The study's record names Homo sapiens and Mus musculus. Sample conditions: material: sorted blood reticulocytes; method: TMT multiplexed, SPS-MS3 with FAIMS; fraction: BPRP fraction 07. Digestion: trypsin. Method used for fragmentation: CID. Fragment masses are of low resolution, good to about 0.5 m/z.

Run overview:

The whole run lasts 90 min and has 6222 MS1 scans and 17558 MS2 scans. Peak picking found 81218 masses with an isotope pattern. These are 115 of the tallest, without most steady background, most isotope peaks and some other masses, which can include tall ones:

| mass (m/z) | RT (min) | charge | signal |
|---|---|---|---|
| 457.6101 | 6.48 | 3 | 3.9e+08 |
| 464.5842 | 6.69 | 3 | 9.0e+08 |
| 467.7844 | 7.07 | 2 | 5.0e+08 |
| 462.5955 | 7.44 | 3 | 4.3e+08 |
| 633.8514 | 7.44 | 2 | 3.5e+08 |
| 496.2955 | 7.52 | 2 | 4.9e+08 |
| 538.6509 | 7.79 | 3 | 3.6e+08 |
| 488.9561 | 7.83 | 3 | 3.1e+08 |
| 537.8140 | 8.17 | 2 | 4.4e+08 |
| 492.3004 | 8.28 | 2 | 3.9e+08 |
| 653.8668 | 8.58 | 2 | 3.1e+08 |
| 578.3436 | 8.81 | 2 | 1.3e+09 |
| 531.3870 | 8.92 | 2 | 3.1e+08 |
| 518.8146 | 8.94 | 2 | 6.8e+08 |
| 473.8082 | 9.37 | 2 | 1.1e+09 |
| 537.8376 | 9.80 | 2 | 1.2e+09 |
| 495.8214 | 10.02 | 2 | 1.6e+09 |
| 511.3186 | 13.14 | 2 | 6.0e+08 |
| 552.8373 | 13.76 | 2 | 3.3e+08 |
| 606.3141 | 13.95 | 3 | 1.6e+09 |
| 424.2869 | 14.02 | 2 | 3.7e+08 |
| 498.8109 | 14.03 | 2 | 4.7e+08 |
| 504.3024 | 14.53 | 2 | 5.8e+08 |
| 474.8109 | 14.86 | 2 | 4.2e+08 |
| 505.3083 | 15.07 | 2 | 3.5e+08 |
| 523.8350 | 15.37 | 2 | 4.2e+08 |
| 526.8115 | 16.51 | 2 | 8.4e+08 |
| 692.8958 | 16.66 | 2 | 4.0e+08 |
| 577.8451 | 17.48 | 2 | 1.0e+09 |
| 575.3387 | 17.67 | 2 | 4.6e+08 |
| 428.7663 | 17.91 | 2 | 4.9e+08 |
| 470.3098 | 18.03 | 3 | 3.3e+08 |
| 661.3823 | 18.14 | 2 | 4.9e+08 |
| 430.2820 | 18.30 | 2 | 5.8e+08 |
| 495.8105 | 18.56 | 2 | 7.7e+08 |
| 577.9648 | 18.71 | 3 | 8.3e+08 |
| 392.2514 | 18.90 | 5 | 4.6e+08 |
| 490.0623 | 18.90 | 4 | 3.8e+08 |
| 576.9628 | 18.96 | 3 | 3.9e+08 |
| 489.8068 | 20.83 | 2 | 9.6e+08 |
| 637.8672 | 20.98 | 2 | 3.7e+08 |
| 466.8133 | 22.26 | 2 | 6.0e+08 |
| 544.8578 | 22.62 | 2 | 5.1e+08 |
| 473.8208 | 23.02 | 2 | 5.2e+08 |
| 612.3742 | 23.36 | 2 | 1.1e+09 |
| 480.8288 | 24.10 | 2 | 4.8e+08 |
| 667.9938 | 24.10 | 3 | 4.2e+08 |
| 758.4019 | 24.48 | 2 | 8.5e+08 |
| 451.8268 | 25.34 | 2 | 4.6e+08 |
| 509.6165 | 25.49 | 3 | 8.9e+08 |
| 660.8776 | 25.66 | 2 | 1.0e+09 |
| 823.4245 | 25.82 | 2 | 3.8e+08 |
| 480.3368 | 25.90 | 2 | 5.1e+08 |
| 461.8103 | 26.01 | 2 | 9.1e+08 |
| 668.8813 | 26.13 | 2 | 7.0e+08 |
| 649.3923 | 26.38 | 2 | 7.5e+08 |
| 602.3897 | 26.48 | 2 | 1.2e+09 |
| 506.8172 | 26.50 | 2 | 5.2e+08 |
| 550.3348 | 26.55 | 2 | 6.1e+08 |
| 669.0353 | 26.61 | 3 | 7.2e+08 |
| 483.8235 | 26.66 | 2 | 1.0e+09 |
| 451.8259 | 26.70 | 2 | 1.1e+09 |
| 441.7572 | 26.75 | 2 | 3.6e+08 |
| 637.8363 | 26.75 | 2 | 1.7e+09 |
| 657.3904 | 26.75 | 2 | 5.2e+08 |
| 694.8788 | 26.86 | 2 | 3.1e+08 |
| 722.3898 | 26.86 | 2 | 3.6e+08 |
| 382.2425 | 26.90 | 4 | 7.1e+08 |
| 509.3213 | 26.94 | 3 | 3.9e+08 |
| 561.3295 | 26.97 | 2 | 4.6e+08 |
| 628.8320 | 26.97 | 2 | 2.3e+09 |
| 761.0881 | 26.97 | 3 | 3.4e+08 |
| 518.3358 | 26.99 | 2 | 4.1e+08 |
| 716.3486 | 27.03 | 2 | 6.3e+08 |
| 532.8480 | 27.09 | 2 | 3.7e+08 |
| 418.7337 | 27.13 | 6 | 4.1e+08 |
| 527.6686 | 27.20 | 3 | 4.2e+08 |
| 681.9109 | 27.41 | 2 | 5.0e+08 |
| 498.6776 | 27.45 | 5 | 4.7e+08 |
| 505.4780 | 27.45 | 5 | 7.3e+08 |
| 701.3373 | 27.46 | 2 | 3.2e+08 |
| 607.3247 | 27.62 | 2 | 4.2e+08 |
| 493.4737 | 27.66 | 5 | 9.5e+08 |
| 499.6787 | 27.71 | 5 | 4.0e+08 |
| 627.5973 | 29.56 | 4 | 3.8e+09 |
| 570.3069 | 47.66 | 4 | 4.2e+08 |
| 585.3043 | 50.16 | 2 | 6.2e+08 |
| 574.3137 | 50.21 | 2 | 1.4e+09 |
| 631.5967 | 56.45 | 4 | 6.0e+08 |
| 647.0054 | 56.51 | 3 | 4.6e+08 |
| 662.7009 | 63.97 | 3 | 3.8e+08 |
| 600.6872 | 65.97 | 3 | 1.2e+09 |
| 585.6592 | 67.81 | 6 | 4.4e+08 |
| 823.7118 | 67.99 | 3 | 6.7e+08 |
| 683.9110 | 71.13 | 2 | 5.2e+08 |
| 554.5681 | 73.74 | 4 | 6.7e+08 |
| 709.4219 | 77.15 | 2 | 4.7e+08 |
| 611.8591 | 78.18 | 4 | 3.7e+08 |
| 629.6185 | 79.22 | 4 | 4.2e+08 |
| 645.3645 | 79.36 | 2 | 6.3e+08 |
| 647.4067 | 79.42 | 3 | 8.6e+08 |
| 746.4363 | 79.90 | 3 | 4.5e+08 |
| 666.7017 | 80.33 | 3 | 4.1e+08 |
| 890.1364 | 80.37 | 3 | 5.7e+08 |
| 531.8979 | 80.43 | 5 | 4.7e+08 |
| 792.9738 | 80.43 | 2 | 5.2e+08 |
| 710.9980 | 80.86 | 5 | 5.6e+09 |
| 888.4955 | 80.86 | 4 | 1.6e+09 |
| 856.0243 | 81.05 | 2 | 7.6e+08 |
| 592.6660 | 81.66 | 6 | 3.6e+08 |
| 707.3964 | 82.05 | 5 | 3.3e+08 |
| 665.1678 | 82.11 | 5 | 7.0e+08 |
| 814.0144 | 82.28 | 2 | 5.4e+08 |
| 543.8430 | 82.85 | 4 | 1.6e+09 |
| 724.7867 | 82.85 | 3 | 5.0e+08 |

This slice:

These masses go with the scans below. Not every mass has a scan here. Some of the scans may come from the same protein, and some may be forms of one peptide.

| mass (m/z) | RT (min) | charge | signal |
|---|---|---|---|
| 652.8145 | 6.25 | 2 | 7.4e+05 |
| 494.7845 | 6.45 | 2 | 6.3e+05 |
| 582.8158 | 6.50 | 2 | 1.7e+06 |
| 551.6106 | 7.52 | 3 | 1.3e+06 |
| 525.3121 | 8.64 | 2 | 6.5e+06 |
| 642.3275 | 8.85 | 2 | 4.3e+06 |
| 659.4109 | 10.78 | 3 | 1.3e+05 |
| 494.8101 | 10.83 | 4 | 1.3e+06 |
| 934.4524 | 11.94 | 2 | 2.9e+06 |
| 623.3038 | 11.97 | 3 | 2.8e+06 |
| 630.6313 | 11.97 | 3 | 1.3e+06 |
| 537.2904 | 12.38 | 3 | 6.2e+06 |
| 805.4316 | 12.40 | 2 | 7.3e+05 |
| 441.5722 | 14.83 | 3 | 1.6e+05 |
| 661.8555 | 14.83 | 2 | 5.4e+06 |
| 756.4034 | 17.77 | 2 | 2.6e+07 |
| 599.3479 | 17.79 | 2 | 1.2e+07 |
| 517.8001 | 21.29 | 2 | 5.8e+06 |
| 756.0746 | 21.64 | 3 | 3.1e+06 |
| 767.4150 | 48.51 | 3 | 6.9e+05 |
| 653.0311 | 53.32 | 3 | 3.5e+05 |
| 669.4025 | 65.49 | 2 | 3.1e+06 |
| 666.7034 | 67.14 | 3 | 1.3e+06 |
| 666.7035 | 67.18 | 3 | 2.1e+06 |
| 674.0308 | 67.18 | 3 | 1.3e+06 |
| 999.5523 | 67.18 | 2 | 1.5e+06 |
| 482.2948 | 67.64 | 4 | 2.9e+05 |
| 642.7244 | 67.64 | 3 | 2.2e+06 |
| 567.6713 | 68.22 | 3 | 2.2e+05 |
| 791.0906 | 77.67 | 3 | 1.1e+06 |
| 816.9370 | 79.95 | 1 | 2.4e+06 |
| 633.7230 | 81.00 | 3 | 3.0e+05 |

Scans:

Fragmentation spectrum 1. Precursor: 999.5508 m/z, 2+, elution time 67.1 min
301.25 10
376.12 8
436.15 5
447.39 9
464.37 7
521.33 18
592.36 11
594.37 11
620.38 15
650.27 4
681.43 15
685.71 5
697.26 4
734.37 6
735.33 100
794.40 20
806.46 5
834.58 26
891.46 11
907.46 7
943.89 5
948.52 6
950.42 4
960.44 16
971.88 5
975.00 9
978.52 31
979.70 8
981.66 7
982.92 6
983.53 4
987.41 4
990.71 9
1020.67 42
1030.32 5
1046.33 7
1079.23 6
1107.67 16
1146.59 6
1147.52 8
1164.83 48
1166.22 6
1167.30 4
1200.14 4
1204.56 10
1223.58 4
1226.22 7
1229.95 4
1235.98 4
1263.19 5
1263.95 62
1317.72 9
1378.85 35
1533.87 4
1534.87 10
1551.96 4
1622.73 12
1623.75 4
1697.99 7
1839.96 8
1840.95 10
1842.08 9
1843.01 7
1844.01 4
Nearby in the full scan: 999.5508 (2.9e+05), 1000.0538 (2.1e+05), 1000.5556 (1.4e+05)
Ranking:
1) [TMT6plex]-AYGVDVGSPEISFAK[TMT6plex] [very high]
From: FRY like transcription coactivator (Fryl, F8VQ05)
Peaks accounted for: b(1) = 301.25, y(2) = 447.39, b(2) = 464.37, b(3) = 521.33, a(4) = 592.36, y(3) = 594.37, b(4) = 620.38, y(4) = 681.43, b(5) = 735.33, y(5) = 794.40, a(6) = 806.46, b(6) = 834.58, b(7) = 891.46, b(8)-18 = 960.44, b(8) = 978.52, b(8) iso1 = 979.70, p-18^2+ = 990.71, y(7) = 1020.67, y(8) = 1107.67, y(9)-18 = 1146.59, y(9) = 1164.83, b(10) = 1204.56, y(10) = 1263.95, b(11) = 1317.72, y(11) = 1378.85, b(13)-18 = 1533.87, y(13) = 1534.87, b(13) = 1551.96, b(14) = 1622.73, b(14) iso1 = 1623.75, y(14) = 1697.99

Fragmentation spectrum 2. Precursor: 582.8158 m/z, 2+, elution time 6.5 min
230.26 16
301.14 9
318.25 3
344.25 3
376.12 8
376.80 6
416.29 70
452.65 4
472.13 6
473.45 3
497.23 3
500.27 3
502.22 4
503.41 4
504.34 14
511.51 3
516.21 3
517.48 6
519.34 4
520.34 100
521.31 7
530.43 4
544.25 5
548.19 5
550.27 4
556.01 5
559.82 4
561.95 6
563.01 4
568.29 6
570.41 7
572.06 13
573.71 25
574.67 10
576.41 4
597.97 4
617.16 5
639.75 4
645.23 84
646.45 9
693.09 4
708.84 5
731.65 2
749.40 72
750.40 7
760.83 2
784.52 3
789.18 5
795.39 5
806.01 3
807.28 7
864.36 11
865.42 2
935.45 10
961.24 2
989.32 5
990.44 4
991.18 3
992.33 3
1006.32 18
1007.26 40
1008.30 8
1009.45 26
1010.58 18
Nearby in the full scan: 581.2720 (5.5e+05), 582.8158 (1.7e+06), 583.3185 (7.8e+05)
Ranking:
1) [TMT6plex]-ADGGDGSK[TMT6plex] [high]
From: Coiled-coil domain-containing protein 127 (Ccdc127, Q3TC33)
Peaks accounted for: b(1) = 301.14, y(1) = 376.12, b(2) = 416.29, y(3) = 520.34, y(3) iso1 = 521.31, p-18^2+ = 573.71, b(5) = 645.23, y(6) = 749.40, y(6) iso1 = 750.40, b(7) = 789.18, y(7) = 864.36, y(7) iso1 = 865.42

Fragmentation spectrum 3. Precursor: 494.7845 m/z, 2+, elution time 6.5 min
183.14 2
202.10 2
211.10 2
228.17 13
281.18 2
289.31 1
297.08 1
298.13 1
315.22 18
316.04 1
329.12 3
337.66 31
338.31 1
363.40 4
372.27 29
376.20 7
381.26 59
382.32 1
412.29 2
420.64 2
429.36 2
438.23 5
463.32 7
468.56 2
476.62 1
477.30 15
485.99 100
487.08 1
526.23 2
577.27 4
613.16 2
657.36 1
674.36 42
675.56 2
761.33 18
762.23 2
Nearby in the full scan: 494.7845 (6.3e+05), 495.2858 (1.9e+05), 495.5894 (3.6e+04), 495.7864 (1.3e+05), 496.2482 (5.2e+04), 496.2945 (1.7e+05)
Ranking:
1) INSPNSK[TMT6plex] [very high]
From: Trifunctional enzyme subunit alpha, mitochondrial (Hadha, Q8BMS1)
Peaks accounted for: b(2)-17 = 211.10, b(2) = 228.17, b(3) = 315.22, y(4)^2+ = 337.66, y(5)-18^2+ = 372.27, y(1) = 376.20, y(5)^2+ = 381.26, y(6)-18^2+ = 429.36, y(6)^2+ = 438.23, y(2) = 463.32, p-18^2+ = 485.99, y(3) = 577.27, y(4) = 674.36, y(4) iso1 = 675.56, y(5) = 761.33, y(5) iso1 = 762.23

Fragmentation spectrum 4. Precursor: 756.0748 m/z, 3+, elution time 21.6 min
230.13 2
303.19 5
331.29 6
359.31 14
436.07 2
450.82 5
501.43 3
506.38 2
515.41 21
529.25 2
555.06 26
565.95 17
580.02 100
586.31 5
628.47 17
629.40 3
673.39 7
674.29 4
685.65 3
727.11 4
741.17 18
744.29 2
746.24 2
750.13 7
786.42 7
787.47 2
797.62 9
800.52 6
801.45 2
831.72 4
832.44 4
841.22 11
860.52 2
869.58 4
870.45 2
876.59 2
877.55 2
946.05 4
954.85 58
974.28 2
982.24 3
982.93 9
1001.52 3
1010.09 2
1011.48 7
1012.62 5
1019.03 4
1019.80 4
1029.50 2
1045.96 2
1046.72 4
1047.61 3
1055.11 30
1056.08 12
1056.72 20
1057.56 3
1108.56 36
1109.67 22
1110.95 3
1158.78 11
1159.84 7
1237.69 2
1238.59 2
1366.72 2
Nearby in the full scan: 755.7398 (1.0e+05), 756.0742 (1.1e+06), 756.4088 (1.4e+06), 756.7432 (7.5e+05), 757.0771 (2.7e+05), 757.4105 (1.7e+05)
Ranking:
1) [TMT6plex]-EPSK[TMT6plex]EEPPQLSGPEAGR [very high]
From: Protein PRRC2A (Prrc2a, Q7TSC1)
Peaks accounted for: y(3) = 303.19, a(1) = 331.29, b(1) = 359.31, b(4)^2+ = 450.82, y(10)^2+ = 506.38, b(5)^2+ or a(3) = 515.41, y(5) = 529.25, y(11)^2+ = 555.06, b(6)^2+ = 580.02, y(6) = 586.31, b(7)^2+ = 628.47, y(7) = 673.39, y(7) iso1 = 674.29, b(9)^2+ = 741.17, y(8) = 786.42, y(8) iso1 = 787.47, b(10)^2+ = 797.62, b(11)^2+ = 841.22, b(12)-18^2+ = 860.52, b(12)^2+ = 869.58, y(16)^2+ = 954.85, b(14)^2+ = 982.93, y(10) = 1011.48, b(5) = 1029.50, b(16)^2+ = 1046.72, y(11) = 1108.56, y(11) iso1 = 1109.67, b(6) = 1158.78, b(6) iso1 = 1159.84, y(13) = 1366.72

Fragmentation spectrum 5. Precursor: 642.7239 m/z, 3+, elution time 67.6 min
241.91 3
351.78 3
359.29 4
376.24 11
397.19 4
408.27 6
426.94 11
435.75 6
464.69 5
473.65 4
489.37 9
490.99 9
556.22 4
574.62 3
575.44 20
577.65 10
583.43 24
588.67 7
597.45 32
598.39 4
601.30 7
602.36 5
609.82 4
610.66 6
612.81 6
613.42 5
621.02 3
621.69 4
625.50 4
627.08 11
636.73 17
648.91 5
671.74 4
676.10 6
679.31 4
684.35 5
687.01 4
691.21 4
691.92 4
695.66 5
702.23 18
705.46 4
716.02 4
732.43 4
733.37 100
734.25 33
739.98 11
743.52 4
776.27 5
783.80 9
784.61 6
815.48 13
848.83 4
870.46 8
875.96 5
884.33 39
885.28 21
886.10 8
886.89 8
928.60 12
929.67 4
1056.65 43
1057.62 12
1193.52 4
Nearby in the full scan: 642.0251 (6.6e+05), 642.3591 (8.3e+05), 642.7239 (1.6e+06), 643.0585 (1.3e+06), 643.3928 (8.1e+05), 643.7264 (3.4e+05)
Ranking:
1) [TMT6plex]-ATATQLLQHPFIK[TMT6plex] [very high]
From: Serine/threonine-protein kinase 3 (Stk3, Q9JI10)
Peaks accounted for: y(1)-17 = 359.29, y(1) = 376.24, b(6)^2+ = 408.27, y(5)^2+ = 435.75, y(2) = 489.37, b(9)^2+ = 597.45, y(8)^2+ = 612.81, b(5)-18 = 684.35, y(4) = 733.37, y(4) iso1 = 734.25, b(6) = 815.48, y(5) = 870.46, b(7) = 928.60, b(7) iso1 = 929.67, b(8) = 1056.65, b(8) iso1 = 1057.62

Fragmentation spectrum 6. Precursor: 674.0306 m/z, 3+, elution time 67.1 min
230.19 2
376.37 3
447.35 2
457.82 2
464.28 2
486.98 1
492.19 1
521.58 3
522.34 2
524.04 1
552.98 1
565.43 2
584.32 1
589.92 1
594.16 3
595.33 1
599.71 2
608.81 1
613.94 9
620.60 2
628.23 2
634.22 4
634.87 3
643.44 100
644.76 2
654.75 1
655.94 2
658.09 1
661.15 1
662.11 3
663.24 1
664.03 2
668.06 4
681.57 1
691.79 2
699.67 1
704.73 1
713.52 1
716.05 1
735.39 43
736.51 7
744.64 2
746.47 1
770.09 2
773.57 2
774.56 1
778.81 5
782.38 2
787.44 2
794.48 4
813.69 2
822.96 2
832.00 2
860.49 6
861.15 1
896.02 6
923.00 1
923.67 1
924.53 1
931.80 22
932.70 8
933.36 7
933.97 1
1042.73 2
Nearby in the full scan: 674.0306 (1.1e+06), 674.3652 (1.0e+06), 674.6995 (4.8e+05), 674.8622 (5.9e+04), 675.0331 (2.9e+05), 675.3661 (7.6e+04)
Compared with scan 1, the neutral mass is about 21.98 Da heavier. Shared peaks include scan 1's b(4), b(5) and y(5). Shifted by that mass: that scan's y(7) to 1042.73.
Ranking:
1) [TMT6plex]-AYGVDVGSPEISFAK[TMT6plex] with a sodium ion in place of a proton (+21.982 Da); the site is not settled [high]
From: FRY like transcription coactivator (Fryl, F8VQ05)
Peaks accounted for: y(1) = 376.37, b(10)^2+ = 613.94, b(4) = 620.60, y(10)^2+ = 643.44, b(5) = 735.39, b(5) iso1 = 736.51, b(13)^2+ = 787.44, y(5) = 794.48, b(14)^2+ = 822.96, y(14)^2+ = 860.49, y(7) = 1042.73

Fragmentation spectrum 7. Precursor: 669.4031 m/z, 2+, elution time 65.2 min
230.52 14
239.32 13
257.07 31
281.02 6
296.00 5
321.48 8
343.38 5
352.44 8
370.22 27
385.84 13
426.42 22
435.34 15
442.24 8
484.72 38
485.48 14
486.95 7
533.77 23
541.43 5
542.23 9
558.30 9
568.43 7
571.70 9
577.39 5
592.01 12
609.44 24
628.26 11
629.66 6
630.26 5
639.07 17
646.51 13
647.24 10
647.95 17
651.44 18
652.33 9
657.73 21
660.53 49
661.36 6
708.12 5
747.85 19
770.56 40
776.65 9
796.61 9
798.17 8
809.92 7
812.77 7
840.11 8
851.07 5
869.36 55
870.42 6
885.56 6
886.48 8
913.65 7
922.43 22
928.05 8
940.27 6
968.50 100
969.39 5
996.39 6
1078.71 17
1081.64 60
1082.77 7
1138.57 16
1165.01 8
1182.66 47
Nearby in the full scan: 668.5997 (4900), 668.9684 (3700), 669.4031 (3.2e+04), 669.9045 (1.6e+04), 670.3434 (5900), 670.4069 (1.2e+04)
Ranking:
1) [TMT6plex]-LQAVEVVITH [very high]
From: Calcium-regulated heat stable protein 1 (Carhsp1, Q9CR86)
Peaks accounted for: y(2) = 257.07, b(1) = 343.38, y(3) = 370.22, b(3) = 542.23, y(5) = 568.43, p-18^2+ = 660.53, b(5) = 770.56, y(7) = 796.61, b(6) = 869.36, b(6) iso1 = 870.42, b(7) = 968.50, b(7) iso1 = 969.39, b(8) = 1081.64, b(8) iso1 = 1082.77, b(9) = 1182.66

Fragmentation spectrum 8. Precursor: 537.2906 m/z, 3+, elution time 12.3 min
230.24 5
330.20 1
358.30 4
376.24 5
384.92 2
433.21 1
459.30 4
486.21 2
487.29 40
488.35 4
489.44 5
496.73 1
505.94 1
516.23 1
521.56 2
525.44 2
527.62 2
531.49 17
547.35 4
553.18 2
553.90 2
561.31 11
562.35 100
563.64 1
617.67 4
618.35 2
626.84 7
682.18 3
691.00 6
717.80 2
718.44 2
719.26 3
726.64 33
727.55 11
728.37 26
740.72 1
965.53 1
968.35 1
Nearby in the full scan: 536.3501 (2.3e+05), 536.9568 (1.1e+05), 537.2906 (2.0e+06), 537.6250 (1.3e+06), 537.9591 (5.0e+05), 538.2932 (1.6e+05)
Ranking:
1) [TMT6plex]-QEPGSNQEIK[TMT6plex] and a sodium ion in place of a proton (+21.982 Da), position not fixed by the fragments [high]
From: Phospholipid hydroperoxide glutathione peroxidase GPX4 (Gpx4, O70325)
Peaks accounted for: y(1) = 376.24, a(2) = 459.30, b(2) = 487.29, b(2) iso1 = 488.35, y(2) = 489.44, p-18^3+ = 531.49, b(8)^2+ = 561.31, y(8)^2+ = 562.35, y(9)^2+ = 626.84, b(5) = 728.37

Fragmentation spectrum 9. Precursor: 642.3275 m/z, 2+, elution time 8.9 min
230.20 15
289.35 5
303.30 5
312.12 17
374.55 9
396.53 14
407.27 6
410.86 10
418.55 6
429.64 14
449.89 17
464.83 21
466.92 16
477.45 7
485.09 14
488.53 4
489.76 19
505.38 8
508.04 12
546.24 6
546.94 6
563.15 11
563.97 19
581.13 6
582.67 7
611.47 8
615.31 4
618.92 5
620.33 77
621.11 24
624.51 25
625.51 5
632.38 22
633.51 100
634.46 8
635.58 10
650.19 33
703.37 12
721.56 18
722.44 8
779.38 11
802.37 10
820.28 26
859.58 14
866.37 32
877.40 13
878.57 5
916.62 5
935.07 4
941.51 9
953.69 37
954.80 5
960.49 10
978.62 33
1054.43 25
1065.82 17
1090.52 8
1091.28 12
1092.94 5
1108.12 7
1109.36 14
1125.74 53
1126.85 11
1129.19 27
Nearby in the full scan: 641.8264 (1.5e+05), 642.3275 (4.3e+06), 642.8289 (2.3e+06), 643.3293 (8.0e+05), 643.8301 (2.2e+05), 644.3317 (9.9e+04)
Ranking:
1) [TMT6plex]-TSSESVGTMR [very high]
From: Serine/threonine-protein kinase 3 (Stk3, Q9JI10)
Peaks accounted for: a(1) = 303.30, y(3) = 407.27, b(3) = 505.38, y(5)-17 = 546.24, y(5) = 563.15, y(6)-18 = 632.38, p-18^2+ = 633.51, y(6) = 650.19, b(5)-18 = 703.37, y(7) = 779.38, b(6)-18 = 802.37, b(6) = 820.28, y(8) = 866.37, b(7) = 877.40, b(7) iso1 = 878.57, y(9) = 953.69, y(9) iso1 = 954.80, b(8)-18 = 960.49, b(8) = 978.62, b(9) = 1109.36

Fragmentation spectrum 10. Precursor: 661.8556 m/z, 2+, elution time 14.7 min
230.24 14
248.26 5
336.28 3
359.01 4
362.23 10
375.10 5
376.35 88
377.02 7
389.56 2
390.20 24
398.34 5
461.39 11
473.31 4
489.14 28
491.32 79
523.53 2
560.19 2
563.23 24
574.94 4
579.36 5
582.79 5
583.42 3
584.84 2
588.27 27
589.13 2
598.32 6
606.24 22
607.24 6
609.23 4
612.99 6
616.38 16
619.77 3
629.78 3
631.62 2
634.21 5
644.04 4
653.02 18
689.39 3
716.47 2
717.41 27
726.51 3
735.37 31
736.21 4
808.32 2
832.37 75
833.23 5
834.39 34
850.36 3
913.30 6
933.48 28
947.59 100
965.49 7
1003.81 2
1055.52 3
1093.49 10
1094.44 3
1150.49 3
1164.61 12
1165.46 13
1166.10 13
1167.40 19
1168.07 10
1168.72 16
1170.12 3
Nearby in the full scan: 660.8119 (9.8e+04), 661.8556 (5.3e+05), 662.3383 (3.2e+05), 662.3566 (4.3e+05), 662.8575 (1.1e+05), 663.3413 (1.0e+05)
Ranking:
1) [TMT6plex]-C[Carbamidomethyl]VVEDDK[TMT6plex] [very high]
From: Elongation factor 1-delta (Eef1d, P57776) (or a close relative)
Peaks accounted for: a(1) = 362.23, y(1) = 376.35, b(1) = 390.20, a(2) = 461.39, y(2)-18 = 473.31, b(2) = 489.14, y(2) = 491.32, b(3) or y(3)-18 = 588.27, y(3) = 606.24, y(3) iso1 = 607.24, p-18^2+ = 653.02, a(4) = 689.39, b(4) = 717.41, y(4) = 735.37, y(4) iso1 = 736.21, b(5) = 832.37, b(5) iso1 = 833.23, y(5) = 834.39, y(6) = 933.48, b(6) = 947.59

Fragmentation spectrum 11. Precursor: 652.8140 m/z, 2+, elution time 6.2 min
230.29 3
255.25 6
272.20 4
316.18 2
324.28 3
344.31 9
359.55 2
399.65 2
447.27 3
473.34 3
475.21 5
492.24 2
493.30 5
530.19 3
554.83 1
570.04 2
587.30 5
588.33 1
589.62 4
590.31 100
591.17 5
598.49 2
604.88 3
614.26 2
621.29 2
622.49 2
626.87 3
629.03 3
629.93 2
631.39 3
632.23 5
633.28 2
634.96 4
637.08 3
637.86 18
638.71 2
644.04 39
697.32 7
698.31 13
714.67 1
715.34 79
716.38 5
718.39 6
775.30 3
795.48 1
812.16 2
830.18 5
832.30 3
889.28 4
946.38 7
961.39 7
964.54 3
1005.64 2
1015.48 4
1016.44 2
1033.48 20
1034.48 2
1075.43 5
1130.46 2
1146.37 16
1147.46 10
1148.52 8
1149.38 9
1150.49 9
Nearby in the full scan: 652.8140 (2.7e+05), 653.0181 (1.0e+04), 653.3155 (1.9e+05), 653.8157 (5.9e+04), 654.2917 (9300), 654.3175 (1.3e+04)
Ranking:
1) [TMT6plex]-NMDQGGGGSPR [very high]
From: Ubiquitin carboxyl-terminal hydrolase 24 (Usp24, B1AY13)
Peaks accounted for: y(2) = 272.20, a(1) = 316.18, b(1) = 344.31, a(2) = 447.27, y(5) = 473.34, b(2) = 475.21, y(6) = 530.19, y(7) = 587.30, y(7) iso1 = 588.33, b(3) = 590.31, b(3) iso1 = 591.17, p-18^2+ = 644.04, y(8)-18 = 697.32, y(8)-17 = 698.31, y(8) = 715.34, y(8) iso1 = 716.38, b(4) = 718.39, b(5) = 775.30, b(6) = 832.30, b(7) = 889.28, b(8) = 946.38, y(10) = 961.39, b(9)-18 = 1015.48, b(9) = 1033.48, b(9) iso1 = 1034.48

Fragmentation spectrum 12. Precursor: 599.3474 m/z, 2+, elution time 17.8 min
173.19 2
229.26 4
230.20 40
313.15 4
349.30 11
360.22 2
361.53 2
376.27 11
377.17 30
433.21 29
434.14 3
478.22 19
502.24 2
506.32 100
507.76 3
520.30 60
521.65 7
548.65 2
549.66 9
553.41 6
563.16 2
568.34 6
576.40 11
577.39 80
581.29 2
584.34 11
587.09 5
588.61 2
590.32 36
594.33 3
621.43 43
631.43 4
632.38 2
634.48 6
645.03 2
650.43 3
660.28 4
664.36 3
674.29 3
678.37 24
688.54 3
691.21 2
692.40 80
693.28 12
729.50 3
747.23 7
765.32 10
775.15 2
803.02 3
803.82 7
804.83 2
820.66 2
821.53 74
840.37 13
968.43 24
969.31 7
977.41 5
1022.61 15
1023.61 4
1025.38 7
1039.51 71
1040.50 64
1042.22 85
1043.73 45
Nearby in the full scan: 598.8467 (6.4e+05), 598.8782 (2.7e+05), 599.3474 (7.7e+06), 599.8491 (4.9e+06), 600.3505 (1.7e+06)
Ranking:
1) [TMT6plex]-FEATSGK[TMT6plex] [very high]
From: Ubiquitin carboxyl-terminal hydrolase 24 (Usp24, B1AY13)
Peaks accounted for: a(1) = 349.30, y(1) = 376.27, b(1) = 377.17, y(2) = 433.21, y(2) iso1 = 434.14, a(2) = 478.22, y(3)-18 = 502.24, b(2) = 506.32, y(3) = 520.30, b(3) = 577.39, p-18^2+ = 590.32, y(4) = 621.43, a(4) = 650.43, b(4)-18 = 660.28, y(5)-18 = 674.29, b(4) = 678.37, y(5) = 692.40, y(5) iso1 = 693.28, b(5) = 765.32, y(6) = 821.53

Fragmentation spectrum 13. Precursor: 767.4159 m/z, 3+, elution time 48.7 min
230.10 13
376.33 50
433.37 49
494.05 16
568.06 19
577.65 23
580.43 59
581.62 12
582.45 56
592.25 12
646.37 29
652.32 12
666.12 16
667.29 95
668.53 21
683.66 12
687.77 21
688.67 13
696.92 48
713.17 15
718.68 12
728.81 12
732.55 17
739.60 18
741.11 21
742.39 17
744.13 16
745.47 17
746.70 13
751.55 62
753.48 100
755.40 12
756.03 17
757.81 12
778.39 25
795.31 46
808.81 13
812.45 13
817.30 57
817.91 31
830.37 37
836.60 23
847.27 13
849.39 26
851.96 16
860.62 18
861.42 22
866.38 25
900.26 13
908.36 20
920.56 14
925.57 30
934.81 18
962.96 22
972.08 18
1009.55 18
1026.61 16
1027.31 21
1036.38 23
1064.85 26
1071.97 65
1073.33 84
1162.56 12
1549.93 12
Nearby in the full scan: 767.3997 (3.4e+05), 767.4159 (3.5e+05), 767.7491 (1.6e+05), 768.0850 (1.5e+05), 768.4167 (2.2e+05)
Ranking:
1) [TMT6plex]-SYRDPNSIETLQSFGK[TMT6plex] [very high]
From: Presequence protease, mitochondrial (Pitrm1, Q8K411)
Peaks accounted for: y(1) = 376.33, y(2) = 433.37, y(3) = 580.43, y(3) iso1 = 581.62, b(9)^2+ = 646.37, y(4) = 667.29, b(10)^2+ = 696.92, b(4) = 751.55, b(11)^2+ = 753.48, y(5)-17 = 778.39, y(5) = 795.31, b(12)^2+ = 817.30, b(5)-18 = 830.37, b(13)-18^2+ = 851.96, b(13)^2+ = 861.42, y(6) = 908.36, b(14)-18^2+ = 925.57, b(14)^2+ = 934.81, b(15)^2+ = 962.96, y(7) = 1009.55, b(8) = 1162.56, y(12) = 1549.93

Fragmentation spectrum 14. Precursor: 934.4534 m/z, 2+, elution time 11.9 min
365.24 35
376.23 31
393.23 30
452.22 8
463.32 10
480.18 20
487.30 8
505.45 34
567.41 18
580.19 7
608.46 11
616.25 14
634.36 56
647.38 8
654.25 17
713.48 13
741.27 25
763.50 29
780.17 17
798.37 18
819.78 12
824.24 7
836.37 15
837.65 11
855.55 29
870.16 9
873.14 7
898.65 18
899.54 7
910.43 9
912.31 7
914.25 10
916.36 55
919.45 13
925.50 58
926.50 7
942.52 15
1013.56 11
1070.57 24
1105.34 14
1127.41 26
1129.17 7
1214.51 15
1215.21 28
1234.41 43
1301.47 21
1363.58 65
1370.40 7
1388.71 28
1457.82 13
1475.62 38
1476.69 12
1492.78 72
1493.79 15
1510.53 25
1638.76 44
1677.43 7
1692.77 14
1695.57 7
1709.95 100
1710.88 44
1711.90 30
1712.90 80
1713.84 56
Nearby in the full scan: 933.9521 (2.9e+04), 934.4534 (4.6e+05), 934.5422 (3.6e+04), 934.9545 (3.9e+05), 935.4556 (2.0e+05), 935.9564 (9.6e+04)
Ranking:
1) [TMT6plex]-YSSSSGGSYEEEK[TMT6plex] [very high]
From: FRY like transcription coactivator (Fryl, F8VQ05)
Peaks accounted for: a(1) = 365.24, y(1) = 376.23, b(1) = 393.23, a(2) = 452.22, b(2) = 480.18, y(2)-18 = 487.30, y(2) = 505.45, b(3) = 567.41, y(3)-18 = 616.25, y(3) = 634.36, b(4) = 654.25, a(5) = 713.48, b(5) = 741.27, y(4) = 763.50, b(6) = 798.37, b(7) = 855.55, p-18^2+ = 925.50, b(8) = 942.52, y(6) = 1013.56, y(7) = 1070.57, b(9) = 1105.34, y(8) = 1127.41, y(9) = 1214.51, b(10) = 1234.41, y(10) = 1301.47, b(11) = 1363.58, y(11)-18 = 1370.40, y(11) = 1388.71, y(12) = 1475.62, y(12) iso1 = 1476.69, b(12) = 1492.78, b(12) iso1 = 1493.79

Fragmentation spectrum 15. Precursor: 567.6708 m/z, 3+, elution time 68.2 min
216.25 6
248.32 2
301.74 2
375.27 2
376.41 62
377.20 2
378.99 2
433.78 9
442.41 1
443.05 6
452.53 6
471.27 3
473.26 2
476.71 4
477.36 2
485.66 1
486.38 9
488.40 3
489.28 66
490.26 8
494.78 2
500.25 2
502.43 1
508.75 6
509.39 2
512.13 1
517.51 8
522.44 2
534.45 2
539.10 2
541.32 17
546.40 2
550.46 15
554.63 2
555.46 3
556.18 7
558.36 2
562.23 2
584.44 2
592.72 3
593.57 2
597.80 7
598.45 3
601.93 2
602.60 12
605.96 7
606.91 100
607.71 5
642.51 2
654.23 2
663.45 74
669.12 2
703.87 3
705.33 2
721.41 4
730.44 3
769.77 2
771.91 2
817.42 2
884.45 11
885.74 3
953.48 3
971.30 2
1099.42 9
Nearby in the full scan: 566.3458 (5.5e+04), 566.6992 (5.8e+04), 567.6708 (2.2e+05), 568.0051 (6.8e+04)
Ranking:
1) [TMT6plex]-LNYTYSQLLK[TMT6plex] [very high]
From: Girdin (Ccdc88a, Q5SNZ0)
Peaks accounted for: y(1) = 376.41, b(5)-18^2+ = 433.78, b(6)^2+ = 486.38, y(2) = 489.28, y(2) iso1 = 490.26, y(7)^2+ or b(7)-18^2+ = 541.32, b(7)^2+ = 550.46, y(3) = 602.60, b(8)^2+ = 606.91, b(9)^2+ = 663.45, b(4) = 721.41, y(4) = 730.44, b(5) = 884.45, b(6)-18 = 953.48, b(7) = 1099.42

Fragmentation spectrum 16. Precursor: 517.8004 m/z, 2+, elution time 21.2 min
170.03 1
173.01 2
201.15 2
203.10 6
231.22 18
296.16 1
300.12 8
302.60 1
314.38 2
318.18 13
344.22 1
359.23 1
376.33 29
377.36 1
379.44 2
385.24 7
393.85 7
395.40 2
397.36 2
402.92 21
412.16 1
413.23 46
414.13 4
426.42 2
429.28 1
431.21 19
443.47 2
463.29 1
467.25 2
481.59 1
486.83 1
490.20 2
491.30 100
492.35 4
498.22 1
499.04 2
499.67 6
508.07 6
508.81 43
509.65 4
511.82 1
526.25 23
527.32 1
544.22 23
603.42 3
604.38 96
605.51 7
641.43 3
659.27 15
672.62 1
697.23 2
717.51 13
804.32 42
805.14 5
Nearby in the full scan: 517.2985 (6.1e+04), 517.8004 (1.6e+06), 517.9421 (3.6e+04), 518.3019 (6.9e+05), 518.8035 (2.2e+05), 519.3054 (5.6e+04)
Ranking:
1) TESILDK[TMT6plex] [very high]
From: Ataxin-2-like protein (Atxn2l, Q7TQH0)
Peaks accounted for: a(2) = 203.10, b(2) = 231.22, b(3)-18 = 300.12, b(3) = 318.18, y(1) = 376.33, y(1) iso1 = 377.36, y(5)^2+ = 402.92, b(4)-18 = 413.23, b(4)-18 iso1 = 414.13, b(4) = 431.21, y(2) = 491.30, y(2) iso1 = 492.35, p-18^2+ = 508.81, b(5)-18 = 526.25, b(5)-18 iso1 = 527.32, b(5) = 544.22, y(3) = 604.38, y(3) iso1 = 605.51, b(6)-18 = 641.43, b(6) = 659.27, y(4) = 717.51, y(5) = 804.32, y(5) iso1 = 805.14

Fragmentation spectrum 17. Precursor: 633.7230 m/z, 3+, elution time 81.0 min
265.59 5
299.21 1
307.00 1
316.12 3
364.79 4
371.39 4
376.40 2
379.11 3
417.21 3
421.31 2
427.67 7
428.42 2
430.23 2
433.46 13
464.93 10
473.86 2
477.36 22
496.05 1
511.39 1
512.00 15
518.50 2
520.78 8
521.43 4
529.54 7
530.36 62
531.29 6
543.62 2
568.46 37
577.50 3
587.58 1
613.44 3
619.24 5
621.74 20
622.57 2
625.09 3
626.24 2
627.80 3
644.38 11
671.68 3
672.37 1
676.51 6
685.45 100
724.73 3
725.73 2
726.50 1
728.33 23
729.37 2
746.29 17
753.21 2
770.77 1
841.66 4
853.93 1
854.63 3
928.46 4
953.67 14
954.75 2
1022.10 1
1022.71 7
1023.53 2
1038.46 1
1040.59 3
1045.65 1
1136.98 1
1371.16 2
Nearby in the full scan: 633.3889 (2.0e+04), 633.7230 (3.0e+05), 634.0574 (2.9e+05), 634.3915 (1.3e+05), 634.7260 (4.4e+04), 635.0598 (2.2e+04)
Ranking:
1) [TMT6plex]-SILTPLVSLDTPGK[TMT6plex] [very high]
From: Glyoxalase domain-containing protein 4 (Glod4, Q9CPV4)
Peaks accounted for: y(3)^2+ = 265.59, y(4)^2+ = 316.12, y(1) = 376.40, y(2) = 433.46, y(7)-18^2+ = 464.93, b(7)^2+ = 477.36, b(8)-18^2+ = 512.00, b(8)^2+ = 520.78, y(3) = 530.36, y(3) iso1 = 531.29, b(9)-18^2+ = 568.46, b(9)^2+ = 577.50, y(4)-18 = 613.44, b(4) = 644.38, b(11)-18^2+ = 676.51, b(11)^2+ = 685.45, y(5)-18 = 728.33, y(5)-18 iso1 = 729.37, y(5) = 746.29, b(6) = 854.63, b(7) = 953.67, b(7) iso1 = 954.75, b(8)-18 = 1022.71, b(8)-18 iso1 = 1023.53, b(8) = 1040.59, y(8) = 1045.65

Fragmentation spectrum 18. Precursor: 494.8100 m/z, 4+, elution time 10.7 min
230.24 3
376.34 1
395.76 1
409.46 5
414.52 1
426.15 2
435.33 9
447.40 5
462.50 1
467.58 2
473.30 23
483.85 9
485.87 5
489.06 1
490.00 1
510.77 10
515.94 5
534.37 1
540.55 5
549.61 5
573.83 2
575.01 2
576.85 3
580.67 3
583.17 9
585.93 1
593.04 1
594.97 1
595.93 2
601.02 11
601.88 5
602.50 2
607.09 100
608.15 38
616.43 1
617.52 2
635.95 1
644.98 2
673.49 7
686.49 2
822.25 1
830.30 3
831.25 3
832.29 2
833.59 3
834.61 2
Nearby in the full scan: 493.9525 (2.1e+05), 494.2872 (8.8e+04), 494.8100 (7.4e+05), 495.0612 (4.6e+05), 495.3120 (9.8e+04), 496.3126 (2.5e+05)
Ranking:
1) [TMT6plex]-TK[TMT6plex]EEK[TMT6plex]PEAK[TMT6plex] [very high]
From: Histone deacetylase 1 (Hdac1, O09106)
Peaks accounted for: b(3)^2+ = 409.46, b(5)^3+ = 435.33, y(2) = 447.40, b(7)^3+ = 510.77, y(5)^2+ = 515.94, y(6)^2+ = 580.67, y(4) = 673.49

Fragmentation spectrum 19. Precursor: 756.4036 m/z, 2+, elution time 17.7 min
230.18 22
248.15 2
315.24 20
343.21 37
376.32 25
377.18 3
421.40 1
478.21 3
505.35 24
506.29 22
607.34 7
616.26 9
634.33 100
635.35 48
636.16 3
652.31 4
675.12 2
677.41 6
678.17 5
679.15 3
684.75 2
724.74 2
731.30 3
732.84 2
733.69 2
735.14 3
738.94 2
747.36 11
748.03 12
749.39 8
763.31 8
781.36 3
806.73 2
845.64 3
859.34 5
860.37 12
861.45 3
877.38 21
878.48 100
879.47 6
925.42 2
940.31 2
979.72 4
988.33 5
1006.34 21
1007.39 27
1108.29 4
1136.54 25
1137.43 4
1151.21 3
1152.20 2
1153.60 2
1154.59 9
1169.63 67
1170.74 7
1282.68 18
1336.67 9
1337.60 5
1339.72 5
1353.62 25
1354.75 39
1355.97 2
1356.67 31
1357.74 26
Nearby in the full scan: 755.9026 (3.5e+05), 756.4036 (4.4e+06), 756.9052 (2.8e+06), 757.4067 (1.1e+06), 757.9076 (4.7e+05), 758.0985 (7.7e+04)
Ranking:
1) [TMT6plex]-IYEQDEEK[TMT6plex] [very high]
From: Glyoxalase domain-containing protein 4 (Glod4, Q9CPV4)
Peaks accounted for: a(1) = 315.24, b(1) = 343.21, y(1) = 376.32, y(1) iso1 = 377.18, a(2) = 478.21, y(2) = 505.35, a(3) = 607.34, y(3)-18 = 616.26, y(3) = 634.33, y(4)-18 = 731.30, p-18^2+ = 747.36, y(4) = 749.39, b(4) = 763.31, y(5)-18 = 859.34, b(5)-18 or y(5)-17 = 860.37, y(5) = 877.38, b(5) = 878.48, b(5) iso1 = 879.47, y(6)-18 = 988.33, y(6) = 1006.34, b(6) = 1007.39, b(7) = 1136.54, b(7) iso1 = 1137.43, y(7) = 1169.63, y(7) iso1 = 1170.74

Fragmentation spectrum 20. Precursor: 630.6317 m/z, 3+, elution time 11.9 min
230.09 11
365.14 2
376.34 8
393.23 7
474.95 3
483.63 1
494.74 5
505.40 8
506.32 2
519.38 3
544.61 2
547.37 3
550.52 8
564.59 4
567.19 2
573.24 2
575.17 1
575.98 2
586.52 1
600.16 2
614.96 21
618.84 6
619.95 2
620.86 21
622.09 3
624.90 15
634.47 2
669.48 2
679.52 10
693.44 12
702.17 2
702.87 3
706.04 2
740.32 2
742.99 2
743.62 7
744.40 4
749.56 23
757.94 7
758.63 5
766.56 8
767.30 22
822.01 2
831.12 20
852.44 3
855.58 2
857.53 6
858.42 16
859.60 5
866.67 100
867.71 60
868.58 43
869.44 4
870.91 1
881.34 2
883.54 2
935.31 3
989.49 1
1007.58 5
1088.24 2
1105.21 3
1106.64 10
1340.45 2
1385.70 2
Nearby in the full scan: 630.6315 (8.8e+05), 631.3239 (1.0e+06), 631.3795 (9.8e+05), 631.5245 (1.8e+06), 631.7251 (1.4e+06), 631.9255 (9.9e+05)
Ranking:
1) [TMT6plex]-YSSSSGGSYEEEK[TMT6plex] with a sodium ion in place of a proton (+21.982 Da); the site is not settled [low]
From: FRY like transcription coactivator (Fryl, F8VQ05), if the peptide is right
Peaks accounted for: y(1) = 376.34, y(5)^2+ = 474.95, y(2) = 505.40, y(2) iso1 = 506.32, y(9)^2+ = 618.84, p-18^3+ = 624.90, b(11)^2+ = 693.44, y(11)^2+ = 706.04, y(12)^2+ = 749.56, b(12)^2+ = 757.94, y(4)-18 = 767.30, b(11) = 1385.70

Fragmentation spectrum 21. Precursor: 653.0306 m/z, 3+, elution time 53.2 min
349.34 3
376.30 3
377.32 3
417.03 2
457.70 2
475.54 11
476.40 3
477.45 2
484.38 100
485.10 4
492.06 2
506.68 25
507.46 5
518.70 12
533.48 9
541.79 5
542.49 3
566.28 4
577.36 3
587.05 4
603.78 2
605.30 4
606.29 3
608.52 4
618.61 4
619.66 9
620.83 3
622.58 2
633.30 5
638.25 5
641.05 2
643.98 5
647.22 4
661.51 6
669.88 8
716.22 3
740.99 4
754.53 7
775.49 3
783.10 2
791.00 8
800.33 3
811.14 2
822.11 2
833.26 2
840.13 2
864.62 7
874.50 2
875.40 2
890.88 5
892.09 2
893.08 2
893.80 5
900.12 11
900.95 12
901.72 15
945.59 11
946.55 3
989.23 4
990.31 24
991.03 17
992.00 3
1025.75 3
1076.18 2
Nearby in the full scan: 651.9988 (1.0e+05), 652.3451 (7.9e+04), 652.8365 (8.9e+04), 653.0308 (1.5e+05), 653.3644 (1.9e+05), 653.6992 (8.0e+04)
Ranking:
1) [TMT6plex]-FLEQQNQVLETK[TMT6plex] + a sodium ion in place of a proton (+21.982 Da) (site open) [high]
From: Keratin, type II cytoskeletal 73 (KRT73, Q86Y46, Homo sapiens) (or a close relative), a common contaminant
Peaks accounted for: a(1) = 349.34, y(1) = 376.30, b(1) = 377.32, y(6)^2+ = 484.38, y(7)^2+ = 541.79, y(9)^2+ = 669.88, y(11)^2+ = 791.00, b(5) = 875.40

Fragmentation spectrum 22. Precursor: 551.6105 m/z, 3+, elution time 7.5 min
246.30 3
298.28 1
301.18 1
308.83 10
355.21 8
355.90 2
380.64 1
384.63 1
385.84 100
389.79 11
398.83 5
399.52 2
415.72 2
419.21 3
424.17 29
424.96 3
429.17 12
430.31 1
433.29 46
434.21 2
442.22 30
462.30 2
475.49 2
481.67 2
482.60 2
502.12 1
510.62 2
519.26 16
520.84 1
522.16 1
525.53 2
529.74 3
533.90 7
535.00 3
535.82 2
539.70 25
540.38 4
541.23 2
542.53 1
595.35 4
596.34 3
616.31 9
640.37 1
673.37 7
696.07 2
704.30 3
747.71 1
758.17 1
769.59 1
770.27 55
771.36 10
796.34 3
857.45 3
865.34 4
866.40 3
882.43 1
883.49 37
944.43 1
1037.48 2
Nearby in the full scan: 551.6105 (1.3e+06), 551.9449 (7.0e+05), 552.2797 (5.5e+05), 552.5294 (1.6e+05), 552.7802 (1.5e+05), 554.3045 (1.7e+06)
Ranking:
1) [TMT6plex]-HLDNSSPGPGSEAR [very high]
From: Ataxin-2-like protein (Atxn2l, Q7TQH0)
Peaks accounted for: y(2) = 246.30, y(6)^2+ = 308.83, b(4)^2+ = 355.21, y(8)^2+ = 385.84, b(5)-18^2+ = 389.79, b(5)^2+ = 398.83, y(9)^2+ = 429.17, b(6)^2+ = 442.22, y(5) = 519.26, y(11)^2+ = 529.74, b(3) = 595.35, y(6) = 616.31, y(7) = 673.37, b(12)^2+ = 704.30, y(8) = 770.27, y(8) iso1 = 771.36, b(5) = 796.34, y(9) = 857.45, b(6) = 883.49, y(10) = 944.43, b(8) = 1037.48

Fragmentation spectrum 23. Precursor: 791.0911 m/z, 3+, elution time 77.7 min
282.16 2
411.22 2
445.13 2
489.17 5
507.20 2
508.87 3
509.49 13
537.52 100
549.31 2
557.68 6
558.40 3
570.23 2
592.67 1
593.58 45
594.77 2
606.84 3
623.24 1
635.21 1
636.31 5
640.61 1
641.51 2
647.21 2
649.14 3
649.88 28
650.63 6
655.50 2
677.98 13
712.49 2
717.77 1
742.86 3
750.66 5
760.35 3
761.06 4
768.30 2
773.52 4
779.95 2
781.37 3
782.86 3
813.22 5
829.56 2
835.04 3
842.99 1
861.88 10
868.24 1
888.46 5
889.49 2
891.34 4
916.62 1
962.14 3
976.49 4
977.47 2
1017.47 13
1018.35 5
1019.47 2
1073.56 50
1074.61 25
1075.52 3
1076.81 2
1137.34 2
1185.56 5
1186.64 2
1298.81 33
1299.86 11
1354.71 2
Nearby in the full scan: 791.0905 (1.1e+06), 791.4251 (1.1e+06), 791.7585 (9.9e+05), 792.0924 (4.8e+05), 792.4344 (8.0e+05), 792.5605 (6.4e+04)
Ranking:
1) [TMT6plex]-TQGMIQEPALPPGWEMK[TMT6plex] [very high]
From: NEDD4-like E3 ubiquitin-protein ligase WWP2 (Wwp2, Q9DBH0)
Peaks accounted for: b(7)^2+ = 509.49, y(7)^2+ = 537.52, b(8)^2+ = 557.68, b(9)^2+ or y(8)^2+ = 593.58, y(3) = 636.31, b(4) = 647.21, b(10)^2+ = 649.88, y(10)^2+ = 677.98, y(11)^2+ = 742.86, b(5) = 760.35, b(6) = 888.46, b(6) iso1 = 889.49, y(6) = 976.49, y(6) iso1 = 977.47, b(7) = 1017.47, b(7) iso1 = 1018.35, y(7) = 1073.56, y(7) iso1 = 1074.61, b(9) = 1185.56, b(10) = 1298.81, b(10) iso1 = 1299.86, y(10) = 1354.71

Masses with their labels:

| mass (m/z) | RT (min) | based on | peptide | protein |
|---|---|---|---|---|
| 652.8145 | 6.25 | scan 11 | [TMT6plex]-NMDQGGGGSPR | Usp24 |
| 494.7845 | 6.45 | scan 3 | INSPNSK[TMT6plex] | Hadha |
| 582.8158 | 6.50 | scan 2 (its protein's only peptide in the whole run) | [TMT6plex]-ADGGDGSK[TMT6plex] | Ccdc127 (rests on one peptide) |
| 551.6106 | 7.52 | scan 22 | [TMT6plex]-HLDNSSPGPGSEAR | Atxn2l |
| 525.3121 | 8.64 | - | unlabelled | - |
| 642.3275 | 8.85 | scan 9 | [TMT6plex]-TSSESVGTMR | Stk3 |
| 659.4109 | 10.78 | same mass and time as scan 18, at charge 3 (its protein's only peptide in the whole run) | [TMT6plex]-TK[TMT6plex]EEK[TMT6plex]PEAK[TMT6plex] | Hdac1 (rests on one peptide) |
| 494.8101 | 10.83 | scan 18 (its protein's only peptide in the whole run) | [TMT6plex]-TK[TMT6plex]EEK[TMT6plex]PEAK[TMT6plex] | Hdac1 (rests on one peptide) |
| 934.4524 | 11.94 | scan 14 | [TMT6plex]-YSSSSGGSYEEEK[TMT6plex] | Fryl |
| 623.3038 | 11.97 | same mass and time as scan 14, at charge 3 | [TMT6plex]-YSSSSGGSYEEEK[TMT6plex] | Fryl |
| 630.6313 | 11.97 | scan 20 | [TMT6plex]-YSSSSGGSYEEEK[TMT6plex] with a sodium ion in place of a proton (+21.982 Da); the site is not settled (only a guess) | Fryl, if the peptide is right |
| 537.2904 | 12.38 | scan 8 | [TMT6plex]-QEPGSNQEIK[TMT6plex] + a sodium ion in place of a proton (+21.982 Da) (site open) | Gpx4 |
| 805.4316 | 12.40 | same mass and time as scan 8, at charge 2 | [TMT6plex]-QEPGSNQEIK[TMT6plex], carrying a sodium ion in place of a proton (+21.982 Da) at an undetermined site | Gpx4 |
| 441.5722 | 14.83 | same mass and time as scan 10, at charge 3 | [TMT6plex]-C[Carbamidomethyl]VVEDDK[TMT6plex] | Eef1d (or a close relative) |
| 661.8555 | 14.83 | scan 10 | [TMT6plex]-C[Carbamidomethyl]VVEDDK[TMT6plex] | Eef1d (or a close relative) |
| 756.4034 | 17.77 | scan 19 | [TMT6plex]-IYEQDEEK[TMT6plex] | Glod4 |
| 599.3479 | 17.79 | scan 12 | [TMT6plex]-FEATSGK[TMT6plex] | Usp24 |
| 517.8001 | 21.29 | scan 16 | TESILDK[TMT6plex] | Atxn2l |
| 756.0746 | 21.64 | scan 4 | [TMT6plex]-EPSK[TMT6plex]EEPPQLSGPEAGR | Prrc2a |
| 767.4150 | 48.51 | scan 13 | [TMT6plex]-SYRDPNSIETLQSFGK[TMT6plex] | Pitrm1 |
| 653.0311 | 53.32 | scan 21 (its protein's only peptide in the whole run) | [TMT6plex]-FLEQQNQVLETK[TMT6plex], carrying a sodium ion in place of a proton (+21.982 Da) at an undetermined site | KRT73 of Homo sapiens (or a close relative), a contaminant (rests on one peptide) |
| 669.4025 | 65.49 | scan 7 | [TMT6plex]-LQAVEVVITH | Carhsp1 |
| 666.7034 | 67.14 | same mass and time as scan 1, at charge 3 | [TMT6plex]-AYGVDVGSPEISFAK[TMT6plex] | Fryl |
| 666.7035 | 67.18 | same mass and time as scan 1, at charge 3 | [TMT6plex]-AYGVDVGSPEISFAK[TMT6plex] | Fryl |
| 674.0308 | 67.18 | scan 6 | [TMT6plex]-AYGVDVGSPEISFAK[TMT6plex] plus a sodium ion in place of a proton (+21.982 Da), site not determined | Fryl |
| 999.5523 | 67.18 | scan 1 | [TMT6plex]-AYGVDVGSPEISFAK[TMT6plex] | Fryl |
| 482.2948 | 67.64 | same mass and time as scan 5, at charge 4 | [TMT6plex]-ATATQLLQHPFIK[TMT6plex] | Stk3 |
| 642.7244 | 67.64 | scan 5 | [TMT6plex]-ATATQLLQHPFIK[TMT6plex] | Stk3 |
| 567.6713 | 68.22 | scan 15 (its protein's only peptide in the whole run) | [TMT6plex]-LNYTYSQLLK[TMT6plex] | Ccdc88a (rests on one peptide) |
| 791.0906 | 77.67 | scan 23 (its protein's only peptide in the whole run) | [TMT6plex]-TQGMIQEPALPPGWEMK[TMT6plex] | Wwp2 (rests on one peptide) |
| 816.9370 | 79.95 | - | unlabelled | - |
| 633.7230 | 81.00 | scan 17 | [TMT6plex]-SILTPLVSLDTPGK[TMT6plex] | Glod4 |

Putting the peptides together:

- Scans 1, 6 and 14: 2 peptides of FRY like transcription coactivator (Fryl, F8VQ05). These scans cover residues 1533-1545 and 2266-2280 of its 3007 residues. Scan 20 may belong here too.
- Scans 5 and 9: 2 peptides of Serine/threonine-protein kinase 3 (Stk3, Q9JI10). These scans cover residues 267-279 and 329-338 of its 497 residues.
- Scans 11 and 12: 2 peptides of Ubiquitin carboxyl-terminal hydrolase 24 (Usp24, B1AY13). These scans cover residues 541-547 and 1932-1942 of its 2617 residues.
- Scans 16 and 22: 2 peptides of Ataxin-2-like protein (Atxn2l, Q7TQH0). These scans cover residues 384-397 and 603-609 of its 1049 residues.
- Scans 17 and 19: 2 peptides of Glyoxalase domain-containing protein 4 (Glod4, Q9CPV4). These scans cover residues 163-170 and 224-237 of its 298 residues.